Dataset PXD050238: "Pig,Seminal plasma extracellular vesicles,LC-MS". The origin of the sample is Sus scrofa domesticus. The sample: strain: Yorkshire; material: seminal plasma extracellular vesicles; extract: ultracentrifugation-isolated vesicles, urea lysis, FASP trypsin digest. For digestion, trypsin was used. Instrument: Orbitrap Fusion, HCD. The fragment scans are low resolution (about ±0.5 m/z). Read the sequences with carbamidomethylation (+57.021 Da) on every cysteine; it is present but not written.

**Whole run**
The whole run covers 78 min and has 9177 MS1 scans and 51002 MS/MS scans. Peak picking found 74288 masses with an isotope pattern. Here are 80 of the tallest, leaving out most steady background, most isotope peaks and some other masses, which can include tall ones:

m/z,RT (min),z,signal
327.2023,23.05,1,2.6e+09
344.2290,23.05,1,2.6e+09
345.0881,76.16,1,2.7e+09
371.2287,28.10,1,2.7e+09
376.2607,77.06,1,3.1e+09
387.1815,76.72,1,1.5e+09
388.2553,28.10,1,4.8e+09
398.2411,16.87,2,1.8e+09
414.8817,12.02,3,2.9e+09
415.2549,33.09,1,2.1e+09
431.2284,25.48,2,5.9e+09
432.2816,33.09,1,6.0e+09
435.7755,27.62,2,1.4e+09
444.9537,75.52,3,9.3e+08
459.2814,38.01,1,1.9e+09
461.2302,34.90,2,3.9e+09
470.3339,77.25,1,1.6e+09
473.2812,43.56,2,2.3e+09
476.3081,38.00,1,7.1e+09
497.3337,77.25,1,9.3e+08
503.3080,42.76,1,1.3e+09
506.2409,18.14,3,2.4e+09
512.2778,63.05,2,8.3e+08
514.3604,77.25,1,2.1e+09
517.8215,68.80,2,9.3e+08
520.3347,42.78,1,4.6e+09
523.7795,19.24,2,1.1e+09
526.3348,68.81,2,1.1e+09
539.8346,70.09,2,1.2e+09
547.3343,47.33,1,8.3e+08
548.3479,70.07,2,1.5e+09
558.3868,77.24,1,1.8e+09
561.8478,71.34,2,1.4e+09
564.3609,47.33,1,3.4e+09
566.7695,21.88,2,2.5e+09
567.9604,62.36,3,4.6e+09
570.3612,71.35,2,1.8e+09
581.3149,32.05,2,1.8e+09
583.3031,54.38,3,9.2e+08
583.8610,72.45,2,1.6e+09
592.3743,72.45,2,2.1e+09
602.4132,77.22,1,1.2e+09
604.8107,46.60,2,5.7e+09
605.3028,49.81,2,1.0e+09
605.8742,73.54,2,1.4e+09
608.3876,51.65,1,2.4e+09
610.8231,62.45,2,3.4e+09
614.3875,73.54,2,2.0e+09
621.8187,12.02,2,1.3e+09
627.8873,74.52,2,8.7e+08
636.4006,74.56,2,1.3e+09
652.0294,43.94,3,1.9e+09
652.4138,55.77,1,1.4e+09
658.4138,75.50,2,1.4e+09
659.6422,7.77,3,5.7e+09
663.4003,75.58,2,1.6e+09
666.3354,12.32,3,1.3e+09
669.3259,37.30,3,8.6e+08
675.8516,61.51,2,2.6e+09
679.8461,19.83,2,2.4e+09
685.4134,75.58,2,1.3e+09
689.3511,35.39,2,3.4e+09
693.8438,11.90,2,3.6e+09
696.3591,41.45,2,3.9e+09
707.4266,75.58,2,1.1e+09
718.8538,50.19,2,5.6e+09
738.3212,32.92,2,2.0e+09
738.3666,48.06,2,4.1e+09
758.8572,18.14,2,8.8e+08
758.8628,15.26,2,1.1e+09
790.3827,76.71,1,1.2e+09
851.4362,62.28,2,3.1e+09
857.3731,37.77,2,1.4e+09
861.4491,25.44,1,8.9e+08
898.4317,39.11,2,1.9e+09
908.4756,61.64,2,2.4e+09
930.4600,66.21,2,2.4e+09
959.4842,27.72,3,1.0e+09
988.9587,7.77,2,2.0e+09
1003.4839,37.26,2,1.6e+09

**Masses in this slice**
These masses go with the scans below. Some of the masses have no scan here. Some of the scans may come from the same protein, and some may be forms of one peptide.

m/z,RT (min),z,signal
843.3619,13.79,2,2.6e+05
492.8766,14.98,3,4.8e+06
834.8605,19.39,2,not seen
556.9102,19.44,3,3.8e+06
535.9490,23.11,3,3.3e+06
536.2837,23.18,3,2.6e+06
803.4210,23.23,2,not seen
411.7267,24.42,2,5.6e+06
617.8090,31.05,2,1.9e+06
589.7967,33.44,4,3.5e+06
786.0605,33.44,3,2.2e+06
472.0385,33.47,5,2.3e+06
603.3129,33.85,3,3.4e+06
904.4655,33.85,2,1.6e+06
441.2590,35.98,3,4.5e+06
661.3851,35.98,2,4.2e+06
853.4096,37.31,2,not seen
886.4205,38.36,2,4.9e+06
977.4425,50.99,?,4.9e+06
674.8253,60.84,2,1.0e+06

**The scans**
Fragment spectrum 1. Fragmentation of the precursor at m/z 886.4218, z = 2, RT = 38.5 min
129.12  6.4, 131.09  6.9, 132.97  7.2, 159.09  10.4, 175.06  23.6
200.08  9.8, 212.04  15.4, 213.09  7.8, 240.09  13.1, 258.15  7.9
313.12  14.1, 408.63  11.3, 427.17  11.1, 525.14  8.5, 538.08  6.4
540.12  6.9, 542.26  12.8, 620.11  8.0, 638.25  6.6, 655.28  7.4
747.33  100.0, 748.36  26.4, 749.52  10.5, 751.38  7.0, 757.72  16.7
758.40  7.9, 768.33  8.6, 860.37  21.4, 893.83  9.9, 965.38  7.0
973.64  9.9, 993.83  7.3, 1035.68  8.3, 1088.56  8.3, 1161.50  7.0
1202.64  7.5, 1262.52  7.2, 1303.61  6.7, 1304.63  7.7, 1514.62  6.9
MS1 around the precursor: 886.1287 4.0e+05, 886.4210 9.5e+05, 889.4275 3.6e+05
Peak annotations:
* 175.06 = y1 +R
* 747.33 = y6
* 860.37 = y7 +I
* 973.64 = y8 +I
* 1088.56 = y9 +D
* 1202.64 = y10 +N
* 1303.61 = y11 +T
* 1514.62 = y13 +PN
* 757.72 = y13^2
* 159.09 = b2 +SA
* 258.15 = b3 +V
* 240.09 = b3-18
* 131.09 = a2
* 542.26 = a6
* 748.36 = y6 isotope
Suggested sequence: SAVPNTNDIIPECADR
Reliability: 99%
Protein: IQ motif containing GTPase activating protein 2 (IQGAP2, A0A8D2A983)

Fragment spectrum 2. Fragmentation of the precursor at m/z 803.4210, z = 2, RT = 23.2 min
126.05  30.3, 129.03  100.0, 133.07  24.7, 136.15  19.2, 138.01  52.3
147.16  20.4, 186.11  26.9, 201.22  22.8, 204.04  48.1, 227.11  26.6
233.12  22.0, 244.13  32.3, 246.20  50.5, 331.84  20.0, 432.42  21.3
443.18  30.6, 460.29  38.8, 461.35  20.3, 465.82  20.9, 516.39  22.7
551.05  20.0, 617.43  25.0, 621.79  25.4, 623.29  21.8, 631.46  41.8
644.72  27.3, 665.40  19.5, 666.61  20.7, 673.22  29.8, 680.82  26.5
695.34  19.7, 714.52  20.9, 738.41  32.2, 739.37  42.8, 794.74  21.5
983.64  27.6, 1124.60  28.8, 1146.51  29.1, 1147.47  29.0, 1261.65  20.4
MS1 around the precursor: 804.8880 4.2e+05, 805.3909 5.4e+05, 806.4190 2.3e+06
Peak annotations:
* 147.16 = y1 +K
* 246.20 = y2 +V
* 983.64 = y8
* 1146.51 = y9 +Y
* 739.37 = y12^2 +AFL
* 460.29 = b4
* 623.29 = b5 +Y
* 738.41 = b6 +D
* 1124.60 = b9 +QEE
* 1261.65 = b10 +H
* 631.46 = b10^2
* 680.82 = b11^2 +V
* 129.03 = y1-18
* 794.74 = parent-18^2
* 136.15 = imm Y
Suggested sequence: KAFLYDQEEHVVK
Reliability: 99%
Protein: IQ motif containing GTPase activating protein 2 (IQGAP2, A0A8D2A983)

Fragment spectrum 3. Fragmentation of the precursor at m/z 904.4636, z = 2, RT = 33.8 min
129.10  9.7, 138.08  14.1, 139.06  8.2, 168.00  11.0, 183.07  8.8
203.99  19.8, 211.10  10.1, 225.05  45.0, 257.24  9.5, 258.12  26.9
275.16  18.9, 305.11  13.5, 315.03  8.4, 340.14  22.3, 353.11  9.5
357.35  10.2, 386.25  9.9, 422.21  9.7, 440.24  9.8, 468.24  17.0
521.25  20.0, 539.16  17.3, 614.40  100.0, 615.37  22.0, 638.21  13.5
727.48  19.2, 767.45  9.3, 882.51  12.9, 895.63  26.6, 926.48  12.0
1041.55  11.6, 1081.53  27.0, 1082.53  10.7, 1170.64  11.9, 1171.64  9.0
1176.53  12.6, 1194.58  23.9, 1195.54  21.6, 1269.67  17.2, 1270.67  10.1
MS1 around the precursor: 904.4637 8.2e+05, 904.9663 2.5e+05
Peak annotations:
* 275.16 = y2 +QK
* 614.40 = y5 +PLE
* 727.48 = y6 +L
* 926.48 = y8 +AQ
* 1041.55 = y9 +D
* 1170.64 = y10 +E
* 1269.67 = y11 +V
* 225.05 = b2 +HS
* 353.11 = b3 +Q
* 440.24 = b4 +S
* 539.16 = b5 +V
* 638.21 = b6 +V
* 767.45 = b7 +E
* 882.51 = b8 +D
* 1081.53 = b10 +AQ
* 1194.58 = b11 +L
* 129.10 = y1-18
* 257.24 = y2-18
* 258.12 = y2-17
* 386.25 = y3-18
* 422.21 = b4-18
* 521.25 = b5-18
* 1176.53 = b11-18
* 895.63 = parent-18^2
* 615.37 = y5 isotope
* 1082.53 = b10 isotope
* 1171.64 = y10 isotope
* 1195.54 = b11 isotope
* 1270.67 = y11 isotope
Suggested sequence: HSQSVVEDAQLPLEQK
Reliability: 99%
Protein: IQ motif containing GTPase activating protein 2 (IQGAP2, A0A8D2A983)

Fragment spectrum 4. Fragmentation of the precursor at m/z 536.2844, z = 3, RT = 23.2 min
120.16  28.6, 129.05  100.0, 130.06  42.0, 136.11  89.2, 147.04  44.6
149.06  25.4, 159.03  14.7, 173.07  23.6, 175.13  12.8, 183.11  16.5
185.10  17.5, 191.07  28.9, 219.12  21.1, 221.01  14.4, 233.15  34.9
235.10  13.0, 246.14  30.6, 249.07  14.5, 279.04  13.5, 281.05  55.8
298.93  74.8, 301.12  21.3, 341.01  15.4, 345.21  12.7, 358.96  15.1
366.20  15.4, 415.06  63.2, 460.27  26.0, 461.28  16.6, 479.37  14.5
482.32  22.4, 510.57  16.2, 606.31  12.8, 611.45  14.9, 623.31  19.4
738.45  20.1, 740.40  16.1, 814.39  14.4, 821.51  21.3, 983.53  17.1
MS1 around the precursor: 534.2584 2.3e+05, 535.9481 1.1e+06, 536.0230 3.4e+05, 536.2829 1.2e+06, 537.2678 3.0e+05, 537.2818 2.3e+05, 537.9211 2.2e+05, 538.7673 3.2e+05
Peak annotations:
* 147.04 = y1 +K
* 246.14 = y2 +V
* 345.21 = y3 +V
* 173.07 = y3^2
* 482.32 = y4 +H
* 611.45 = y5 +E
* 740.40 = y6 +E
* 983.53 = y8 +DQ
* 460.27 = b4
* 623.31 = b5 +Y
* 738.45 = b6 +D
* 129.05 = y1-18
* 183.11 = b2-17
* 606.31 = b5-17
* 120.16 = imm F
* 136.11 = imm Y
Suggested sequence: KAFLYDQEEHVVK picked at isotope +1
Reliability: 99%
Protein: IQ motif containing GTPase activating protein 2 (IQGAP2, A0A8D2A983)

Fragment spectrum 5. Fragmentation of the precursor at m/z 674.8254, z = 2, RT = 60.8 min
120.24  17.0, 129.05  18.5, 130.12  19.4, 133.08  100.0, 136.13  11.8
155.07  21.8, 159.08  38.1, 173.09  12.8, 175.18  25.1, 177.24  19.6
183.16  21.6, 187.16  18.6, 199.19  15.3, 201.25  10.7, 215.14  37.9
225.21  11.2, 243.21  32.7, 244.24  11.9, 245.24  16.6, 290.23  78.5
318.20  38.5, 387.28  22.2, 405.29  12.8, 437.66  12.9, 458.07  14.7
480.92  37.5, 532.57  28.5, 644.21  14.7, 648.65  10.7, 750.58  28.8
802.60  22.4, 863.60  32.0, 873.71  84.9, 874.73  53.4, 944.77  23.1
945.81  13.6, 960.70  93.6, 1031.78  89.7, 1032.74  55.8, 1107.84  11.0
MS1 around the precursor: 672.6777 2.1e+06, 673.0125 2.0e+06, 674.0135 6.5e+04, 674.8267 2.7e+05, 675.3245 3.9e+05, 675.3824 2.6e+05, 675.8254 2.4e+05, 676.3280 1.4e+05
Peak annotations:
* 175.18 = y1 +R
* 532.57 = y4 +MLL
* 873.71 = y7 +PED
* 437.66 = y7^2
* 944.77 = y8 +A
* 1031.78 = y9 +S
* 318.20 = b2 +MW
* 405.29 = b3 +S
* 387.28 = b3-18
* 290.23 = a2
* 159.08 = imm W
* 874.73 = y7 isotope
* 945.81 = y8 isotope
* 1032.74 = y9 isotope
Suggested sequence: MWSAPEDMLLR
Reliability: 99%
Protein: IQ motif containing GTPase activating protein 2 (IQGAP2, A0A8D2A983)

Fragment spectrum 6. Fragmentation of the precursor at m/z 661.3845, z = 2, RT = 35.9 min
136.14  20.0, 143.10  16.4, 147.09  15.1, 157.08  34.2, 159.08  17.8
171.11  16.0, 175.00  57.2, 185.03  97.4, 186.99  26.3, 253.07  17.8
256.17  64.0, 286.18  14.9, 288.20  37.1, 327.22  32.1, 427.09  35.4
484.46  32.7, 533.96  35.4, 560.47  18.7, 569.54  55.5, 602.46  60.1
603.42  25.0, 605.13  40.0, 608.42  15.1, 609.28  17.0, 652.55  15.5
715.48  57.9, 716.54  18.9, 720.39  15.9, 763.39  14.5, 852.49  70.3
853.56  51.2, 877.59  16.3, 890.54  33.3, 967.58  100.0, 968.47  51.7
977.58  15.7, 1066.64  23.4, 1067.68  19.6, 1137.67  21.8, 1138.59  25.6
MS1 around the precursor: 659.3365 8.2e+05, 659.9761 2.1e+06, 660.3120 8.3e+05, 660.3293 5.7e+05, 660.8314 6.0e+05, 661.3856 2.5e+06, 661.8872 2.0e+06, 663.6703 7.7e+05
Peak annotations:
* 175.00 = y1 +R
* 288.20 = y2 +L
* 602.46 = y5 +NTV
* 715.48 = y6 +I
* 852.49 = y7 +H
* 427.09 = y7^2
* 967.58 = y8 +D
* 484.46 = y8^2
* 1066.64 = y9 +V
* 533.96 = y9^2
* 1137.67 = y10 +A
* 569.54 = y10^2
* 605.13 = y11^2 +A
* 185.03 = b2 +LA
* 256.17 = b3 +A
* 720.39 = b7
* 560.47 = y10-18^2
* 327.22 = a4
* 157.08 = a2 or y1-18
* 652.55 = parent-18^2
* 603.42 = y5 isotope
* 716.54 = y6 isotope
* 968.47 = y8 isotope
* 1067.68 = y9 isotope
Suggested sequence: LAAVDHINTVLR
Reliability: 99%
Protein: IQ motif containing GTPase activating protein 2 (IQGAP2, A0A8D2A983)

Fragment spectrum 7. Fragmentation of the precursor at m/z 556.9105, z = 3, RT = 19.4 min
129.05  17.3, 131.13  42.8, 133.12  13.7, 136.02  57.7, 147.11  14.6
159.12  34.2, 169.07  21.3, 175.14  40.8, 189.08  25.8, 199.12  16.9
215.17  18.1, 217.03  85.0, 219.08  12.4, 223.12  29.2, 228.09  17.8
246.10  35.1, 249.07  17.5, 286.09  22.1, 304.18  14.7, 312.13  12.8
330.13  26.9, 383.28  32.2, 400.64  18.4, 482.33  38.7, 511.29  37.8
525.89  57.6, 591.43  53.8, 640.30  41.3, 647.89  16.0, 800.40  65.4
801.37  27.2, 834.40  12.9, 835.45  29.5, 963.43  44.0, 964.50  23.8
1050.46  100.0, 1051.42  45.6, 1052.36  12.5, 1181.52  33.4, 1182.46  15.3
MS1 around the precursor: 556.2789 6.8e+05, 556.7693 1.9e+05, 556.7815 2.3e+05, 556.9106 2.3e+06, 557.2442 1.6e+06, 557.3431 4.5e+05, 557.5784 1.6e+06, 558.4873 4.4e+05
Peak annotations:
* 175.14 = y1 +R
* 383.28 = y3 +HA
* 511.29 = y4 +Q
* 640.30 = y5 +E
* 800.40 = y6 +C
* 400.64 = y6^2
* 963.43 = y7 +Y
* 482.33 = y7^2
* 1050.46 = y8 +S
* 525.89 = y8^2
* 1181.52 = y9 +M
* 591.43 = y9^2
* 647.89 = y10^2 +L
* 159.12 = b2 +AS
* 131.13 = a2
* 228.09 = b3-18 or y2-18
* 246.10 = b3 or y2
* 136.02 = imm Y
* 801.37 = y6 isotope
* 964.50 = y7 isotope
* 1051.42 = y8 isotope
* 1182.46 = y9 isotope
Suggested sequence: ASSELMSYCEQHAR
Reliability: 99%
Protein: Guanine nucleotide-binding protein subunit gamma (GNG7, A0A287AHC5)

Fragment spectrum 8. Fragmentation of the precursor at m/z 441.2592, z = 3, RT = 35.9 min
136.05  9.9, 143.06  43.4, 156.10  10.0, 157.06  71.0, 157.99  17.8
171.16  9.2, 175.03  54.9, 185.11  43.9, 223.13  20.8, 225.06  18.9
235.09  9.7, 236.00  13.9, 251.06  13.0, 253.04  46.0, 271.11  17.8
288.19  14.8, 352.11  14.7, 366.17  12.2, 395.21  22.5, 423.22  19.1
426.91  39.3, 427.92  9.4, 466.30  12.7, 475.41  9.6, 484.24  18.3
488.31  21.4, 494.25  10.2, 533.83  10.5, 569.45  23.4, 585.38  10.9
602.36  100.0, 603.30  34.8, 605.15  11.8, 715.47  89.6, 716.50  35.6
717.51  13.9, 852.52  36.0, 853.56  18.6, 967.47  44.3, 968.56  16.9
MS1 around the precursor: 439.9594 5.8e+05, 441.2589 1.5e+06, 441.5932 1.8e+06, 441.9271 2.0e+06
The same neutral mass as scan 6, in a different charge state and at about the same time. The peaks in common include that scan's y6, y7, y7^2, y8, y8^2, y9^2, y10^2 and y11^2.
Peak annotations:
* 175.03 = y1 +R
* 288.19 = y2 +L
* 488.31 = y4 +TV
* 602.36 = y5 +N
* 715.47 = y6 +I
* 852.52 = y7 +H
* 426.91 = y7^2
* 967.47 = y8 +D
* 484.24 = y8^2
* 533.83 = y9^2 +V
* 569.45 = y10^2 +A
* 605.15 = y11^2 +A
* 185.11 = b2 +LA
* 271.11 = y2-17
* 585.38 = y5-17
* 475.41 = y8-18^2
* 157.06 = y1-18 or a2
* 603.30 = y5 isotope
* 716.50 = y6 isotope
* 853.56 = y7 isotope
* 968.56 = y8 isotope
Suggested sequence: LAAVDHINTVLR
Reliability: 99%
Protein: IQ motif containing GTPase activating protein 2 (IQGAP2, A0A8D2A983)

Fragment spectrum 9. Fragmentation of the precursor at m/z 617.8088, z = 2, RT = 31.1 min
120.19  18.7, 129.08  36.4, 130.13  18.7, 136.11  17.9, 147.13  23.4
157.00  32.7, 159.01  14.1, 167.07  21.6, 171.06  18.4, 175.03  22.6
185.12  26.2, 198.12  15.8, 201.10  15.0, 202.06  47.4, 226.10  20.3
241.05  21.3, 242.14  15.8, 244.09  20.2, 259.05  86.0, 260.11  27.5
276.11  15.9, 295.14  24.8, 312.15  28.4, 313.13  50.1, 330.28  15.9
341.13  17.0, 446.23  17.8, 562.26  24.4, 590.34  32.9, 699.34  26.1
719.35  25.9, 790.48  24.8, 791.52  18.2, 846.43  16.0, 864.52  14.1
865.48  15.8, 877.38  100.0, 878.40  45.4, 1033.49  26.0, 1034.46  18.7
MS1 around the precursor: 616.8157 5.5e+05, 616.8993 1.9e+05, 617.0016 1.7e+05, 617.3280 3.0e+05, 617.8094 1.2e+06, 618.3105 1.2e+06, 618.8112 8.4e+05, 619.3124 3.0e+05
Peak annotations:
* 147.13 = y1 +K
* 446.23 = y3 +WL
* 590.34 = y5 +GS
* 719.35 = y6 +E
* 790.48 = y7 +A
* 877.38 = y8 +S
* 1033.49 = y10 +GV
* 202.06 = b2 +SN
* 259.05 = b3 +G
* 129.08 = y1-18
* 185.12 = b2-17
* 241.05 = b3-18
* 341.13 = b4-17
* 159.01 = imm W
* 878.40 = y8 isotope
* 1034.46 = y10 isotope
Suggested sequence: SNGVSAEGSWLK
Reliability: 99%
Protein: IQ motif containing GTPase activating protein 2 (IQGAP2, A0A8D2A983)

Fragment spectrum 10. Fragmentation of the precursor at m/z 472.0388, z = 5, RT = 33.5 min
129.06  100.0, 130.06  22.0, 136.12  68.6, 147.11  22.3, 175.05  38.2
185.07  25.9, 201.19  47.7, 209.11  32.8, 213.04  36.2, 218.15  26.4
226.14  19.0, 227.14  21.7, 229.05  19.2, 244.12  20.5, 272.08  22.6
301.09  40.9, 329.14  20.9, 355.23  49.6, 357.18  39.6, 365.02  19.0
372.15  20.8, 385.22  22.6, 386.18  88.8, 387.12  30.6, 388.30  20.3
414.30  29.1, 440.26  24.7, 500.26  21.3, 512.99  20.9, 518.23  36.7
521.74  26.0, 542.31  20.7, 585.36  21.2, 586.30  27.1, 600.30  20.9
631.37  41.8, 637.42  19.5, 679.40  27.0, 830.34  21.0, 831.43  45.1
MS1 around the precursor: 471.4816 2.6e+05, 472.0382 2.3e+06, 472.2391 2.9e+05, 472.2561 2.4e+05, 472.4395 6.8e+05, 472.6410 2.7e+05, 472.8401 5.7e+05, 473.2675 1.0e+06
Peak annotations:
* 147.11 = y1 +K
* 218.15 = y2 +A
* 355.23 = y3 +H
* 518.23 = y4 +Y
* 631.37 = y5 +L
* 637.42 = y10^2
* 357.18 = b3 +IKD
* 585.36 = b5 +ID
* 542.31 = b10^2
* 129.06 = y1-18
* 500.26 = y4-18
* 329.14 = a3
* 136.12 = imm Y
Suggested sequence: IKDIDPDSAQHYQDVLYHAK
Reliability: 90%
Protein: IQ motif containing GTPase activating protein 2 (IQGAP2, A0A8D2A983)

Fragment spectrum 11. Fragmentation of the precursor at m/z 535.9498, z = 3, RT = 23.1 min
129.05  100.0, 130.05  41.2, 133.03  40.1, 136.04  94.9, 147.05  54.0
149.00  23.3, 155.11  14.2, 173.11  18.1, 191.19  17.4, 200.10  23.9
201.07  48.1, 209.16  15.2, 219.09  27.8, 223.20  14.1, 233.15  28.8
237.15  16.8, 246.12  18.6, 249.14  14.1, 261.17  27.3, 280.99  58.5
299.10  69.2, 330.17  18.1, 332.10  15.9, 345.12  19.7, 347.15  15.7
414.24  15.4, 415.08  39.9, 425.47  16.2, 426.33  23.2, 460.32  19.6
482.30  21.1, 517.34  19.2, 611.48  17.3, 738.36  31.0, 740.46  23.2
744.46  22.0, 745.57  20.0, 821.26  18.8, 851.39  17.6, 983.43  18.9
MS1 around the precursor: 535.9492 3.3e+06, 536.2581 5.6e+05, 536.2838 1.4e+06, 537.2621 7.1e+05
The same neutral mass as scan 2, in a different charge state and at about the same time. Shared peaks include scan 2's b4, b6, y1, y2 and y8.
Peak annotations:
* 147.05 = y1 +K
* 246.12 = y2 +V
* 345.12 = y3 +V
* 173.11 = y3^2
* 482.30 = y4 +H
* 740.46 = y6 +EE
* 983.43 = y8 +DQ
* 200.10 = b2 +KA
* 347.15 = b3 +F
* 460.32 = b4 +L
* 738.36 = b6 +YD
* 129.05 = y1-18
* 851.39 = y7-17
* 330.17 = b3-17
* 136.04 = imm Y
Suggested sequence: KAFLYDQEEHVVK
Reliability: 99%
Protein: IQ motif containing GTPase activating protein 2 (IQGAP2, A0A8D2A983)

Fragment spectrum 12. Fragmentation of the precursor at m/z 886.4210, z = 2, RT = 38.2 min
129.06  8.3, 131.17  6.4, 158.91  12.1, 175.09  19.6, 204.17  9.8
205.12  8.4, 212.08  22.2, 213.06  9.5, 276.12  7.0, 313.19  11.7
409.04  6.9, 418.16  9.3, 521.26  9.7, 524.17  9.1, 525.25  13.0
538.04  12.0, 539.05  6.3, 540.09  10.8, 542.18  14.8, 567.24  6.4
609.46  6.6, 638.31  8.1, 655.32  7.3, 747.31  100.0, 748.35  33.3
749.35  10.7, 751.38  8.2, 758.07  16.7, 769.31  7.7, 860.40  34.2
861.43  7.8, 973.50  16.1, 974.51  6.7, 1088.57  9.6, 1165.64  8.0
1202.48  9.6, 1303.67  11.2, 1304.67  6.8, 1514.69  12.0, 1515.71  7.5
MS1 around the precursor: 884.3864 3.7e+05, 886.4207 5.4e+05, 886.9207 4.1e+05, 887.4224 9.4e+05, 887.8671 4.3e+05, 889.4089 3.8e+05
The same precursor as scan 1 and at about the same time. Shared peaks include that scan's y6, y7, y8, y9, y10, y11, y13 and y13^2.
Peak annotations:
* 175.09 = y1 +R
* 521.26 = y4 +CAD
* 747.31 = y6 +PE
* 860.40 = y7 +I
* 973.50 = y8 +I
* 1088.57 = y9 +D
* 1202.48 = y10 +N
* 1303.67 = y11 +T
* 1514.69 = y13 +PN
* 758.07 = y13^2
* 158.91 = b2 +SA
* 131.17 = a2
* 542.18 = a6
* 748.35 = y6 isotope
* 861.43 = y7 isotope
* 974.51 = y8 isotope
* 1304.67 = y11 isotope
* 1515.71 = y13 isotope
Suggested sequence: SAVPNTNDIIPECADR
Reliability: 99%
Protein: IQ motif containing GTPase activating protein 2 (IQGAP2, A0A8D2A983)

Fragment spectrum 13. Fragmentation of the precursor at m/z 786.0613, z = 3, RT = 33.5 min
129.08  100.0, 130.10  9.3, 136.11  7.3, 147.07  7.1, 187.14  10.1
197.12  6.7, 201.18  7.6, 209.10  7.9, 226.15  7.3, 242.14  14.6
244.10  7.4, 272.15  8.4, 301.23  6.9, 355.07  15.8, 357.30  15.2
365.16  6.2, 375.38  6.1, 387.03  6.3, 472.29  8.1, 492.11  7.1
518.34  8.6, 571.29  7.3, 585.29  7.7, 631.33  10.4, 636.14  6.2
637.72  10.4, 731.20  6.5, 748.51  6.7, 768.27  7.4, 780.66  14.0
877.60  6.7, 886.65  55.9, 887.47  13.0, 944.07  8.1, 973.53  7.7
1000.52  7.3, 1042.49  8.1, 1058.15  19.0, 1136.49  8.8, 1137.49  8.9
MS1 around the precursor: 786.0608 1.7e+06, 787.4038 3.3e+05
Same neutral mass as scan 10, at another charge and at about the same time. The peaks in common include scan 10's b3, b5, y1, y3, y4, y5 and y10^2.
Peak annotations:
* 147.07 = y1 +K
* 355.07 = y3 +HA
* 518.34 = y4 +Y
* 631.33 = y5 +L
* 973.53 = y8 +QDV
* 1136.49 = y9 +Y
* 637.72 = y10^2 +H
* 886.65 = y15^2
* 944.07 = y16^2 +D
* 1000.52 = y17^2 +I
* 1058.15 = y18^2 +D
* 242.14 = b2 +IK
* 357.30 = b3 +D
* 585.29 = b5 +ID
* 129.08 = y1-18
* 201.18 = y2-17
* 877.60 = y15-18^2
* 136.11 = imm Y
Suggested sequence: IKDIDPDSAQHYQDVLYHAK
Reliability: 99%
Protein: IQ motif containing GTPase activating protein 2 (IQGAP2, A0A8D2A983)

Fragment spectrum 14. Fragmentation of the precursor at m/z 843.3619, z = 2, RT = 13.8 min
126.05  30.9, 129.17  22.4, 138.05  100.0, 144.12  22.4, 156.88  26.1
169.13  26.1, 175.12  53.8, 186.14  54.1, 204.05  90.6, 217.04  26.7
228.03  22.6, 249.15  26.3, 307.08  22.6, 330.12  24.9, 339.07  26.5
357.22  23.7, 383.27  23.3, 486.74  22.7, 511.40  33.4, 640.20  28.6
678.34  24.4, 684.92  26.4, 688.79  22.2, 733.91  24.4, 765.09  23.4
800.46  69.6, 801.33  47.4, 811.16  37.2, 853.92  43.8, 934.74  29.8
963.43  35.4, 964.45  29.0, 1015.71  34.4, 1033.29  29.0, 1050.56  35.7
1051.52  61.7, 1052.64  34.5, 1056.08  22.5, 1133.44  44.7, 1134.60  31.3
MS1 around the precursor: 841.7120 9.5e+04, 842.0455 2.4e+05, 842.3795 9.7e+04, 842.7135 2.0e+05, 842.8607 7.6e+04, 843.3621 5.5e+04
Peak annotations:
* 175.12 = y1 +R
* 383.27 = y3 +HA
* 511.40 = y4 +Q
* 640.20 = y5 +E
* 800.46 = y6 +C
* 963.43 = y7 +Y
* 1050.56 = y8 +S
* 357.22 = b4-18
* 228.03 = b3-18 or y2-18
Suggested sequence: ASSELM[Oxidation]SYCEQHAR picked at isotope +1
Reliability: 99%
Protein: Guanine nucleotide-binding protein subunit gamma (GNG7, A0A287AHC5)

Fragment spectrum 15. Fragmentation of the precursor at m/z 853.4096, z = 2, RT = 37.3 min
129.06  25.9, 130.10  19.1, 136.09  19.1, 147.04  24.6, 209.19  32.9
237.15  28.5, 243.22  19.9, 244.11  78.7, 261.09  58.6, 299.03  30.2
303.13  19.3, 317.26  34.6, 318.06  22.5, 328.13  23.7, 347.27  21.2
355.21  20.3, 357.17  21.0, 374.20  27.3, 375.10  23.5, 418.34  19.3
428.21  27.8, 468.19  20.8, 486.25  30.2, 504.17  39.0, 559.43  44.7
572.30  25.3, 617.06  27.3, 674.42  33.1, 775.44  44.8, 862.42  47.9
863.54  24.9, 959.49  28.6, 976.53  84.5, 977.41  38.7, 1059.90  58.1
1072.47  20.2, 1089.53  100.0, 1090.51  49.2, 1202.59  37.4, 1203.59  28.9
Peak annotations:
* 147.04 = y1 +K
* 317.26 = y3 +GI
* 559.43 = y5 +NQ
* 674.42 = y6 +D
* 775.44 = y7 +T
* 862.42 = y8 +S
* 976.53 = y9 +N
* 1089.53 = y10 +L
* 1202.59 = y11 +I
* 244.11 = b3 +GGE
* 504.17 = b5 +ME
* 129.06 = y1-18
* 243.22 = y2-17
* 428.21 = y4-17
* 959.49 = y9-17
* 1072.47 = y10-17
* 357.17 = b4-18
* 486.25 = b5-18
* 347.27 = a4
* 863.54 = y8 isotope
* 977.41 = y9 isotope
* 1090.51 = y10 isotope
* 1203.59 = y11 isotope
Suggested sequence: GGEMEILNSTDNQGIK
Reliability: 99%
Protein: IQ motif containing GTPase activating protein 2 (IQGAP2, A0A8D2A983)

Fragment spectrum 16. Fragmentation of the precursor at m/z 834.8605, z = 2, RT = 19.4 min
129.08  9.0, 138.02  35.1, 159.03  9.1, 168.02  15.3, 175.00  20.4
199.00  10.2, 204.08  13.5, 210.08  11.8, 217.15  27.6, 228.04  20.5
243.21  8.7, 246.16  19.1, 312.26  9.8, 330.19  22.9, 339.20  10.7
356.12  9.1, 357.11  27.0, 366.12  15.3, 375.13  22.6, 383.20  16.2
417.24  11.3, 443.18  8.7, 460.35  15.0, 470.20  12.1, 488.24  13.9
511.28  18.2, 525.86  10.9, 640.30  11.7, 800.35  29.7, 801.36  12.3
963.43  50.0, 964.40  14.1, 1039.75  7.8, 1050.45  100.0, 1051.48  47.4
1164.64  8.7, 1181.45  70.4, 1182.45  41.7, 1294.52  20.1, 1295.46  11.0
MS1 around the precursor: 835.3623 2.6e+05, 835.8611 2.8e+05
The same neutral mass as scan 7, at another charge and at about the same time. The peaks in common include that scan's y3, y4, y5, y6, y7, y8, y8^2 and y9.
Peak annotations:
* 175.00 = y1 +R
* 383.20 = y3 +HA
* 511.28 = y4 +Q
* 640.30 = y5 +E
* 800.35 = y6 +C
* 963.43 = y7 +Y
* 1050.45 = y8 +S
* 525.86 = y8^2
* 1181.45 = y9 +M
* 1294.52 = y10 +L
* 159.03 = b2 +AS
* 375.13 = b4 +SE
* 488.24 = b5 +L
* 366.12 = y3-17
* 228.04 = b3-18
* 357.11 = b4-18
* 470.20 = b5-18
* 246.16 = y2 or b3
* 801.36 = y6 isotope
* 964.40 = y7 isotope
* 1051.48 = y8 isotope
* 1182.45 = y9 isotope
* 1295.46 = y10 isotope
Suggested sequence: ASSELMSYCEQHAR
Reliability: 99%
Protein: Guanine nucleotide-binding protein subunit gamma (GNG7, A0A287AHC5)

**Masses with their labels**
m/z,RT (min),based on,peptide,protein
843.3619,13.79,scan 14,ASSELM[Oxidation]SYCEQHAR picked at isotope +1,GNG7
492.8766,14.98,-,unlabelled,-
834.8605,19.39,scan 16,ASSELMSYCEQHAR,GNG7
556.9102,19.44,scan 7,ASSELMSYCEQHAR,GNG7
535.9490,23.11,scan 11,KAFLYDQEEHVVK,IQGAP2
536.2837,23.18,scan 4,KAFLYDQEEHVVK picked at isotope +1,IQGAP2
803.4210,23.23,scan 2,KAFLYDQEEHVVK,IQGAP2
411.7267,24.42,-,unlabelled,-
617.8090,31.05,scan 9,SNGVSAEGSWLK,IQGAP2
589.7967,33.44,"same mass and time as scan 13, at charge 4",IKDIDPDSAQHYQDVLYHAK,IQGAP2
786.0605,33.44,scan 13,IKDIDPDSAQHYQDVLYHAK,IQGAP2
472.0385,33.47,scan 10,IKDIDPDSAQHYQDVLYHAK,IQGAP2
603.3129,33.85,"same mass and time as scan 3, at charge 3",HSQSVVEDAQLPLEQK,IQGAP2
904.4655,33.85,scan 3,HSQSVVEDAQLPLEQK,IQGAP2
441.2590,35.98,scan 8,LAAVDHINTVLR,IQGAP2
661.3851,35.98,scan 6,LAAVDHINTVLR,IQGAP2
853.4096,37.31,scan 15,GGEMEILNSTDNQGIK,IQGAP2
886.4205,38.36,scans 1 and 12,SAVPNTNDIIPECADR,IQGAP2
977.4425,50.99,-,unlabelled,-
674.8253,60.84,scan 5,MWSAPEDMLLR,IQGAP2

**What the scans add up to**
- Scans 1, 2, 3, 4, 5, 6, 8, 9, 10, 11, 12, 13 and 15: 8 peptides of IQ motif containing GTPase activating protein 2 (IQGAP2, A0A8D2A983). These scans cover residues 304-315, 483-502, 563-578, 591-602, 656-666, 684-696, 857-872 and 1355-1370 of its 1575 residues.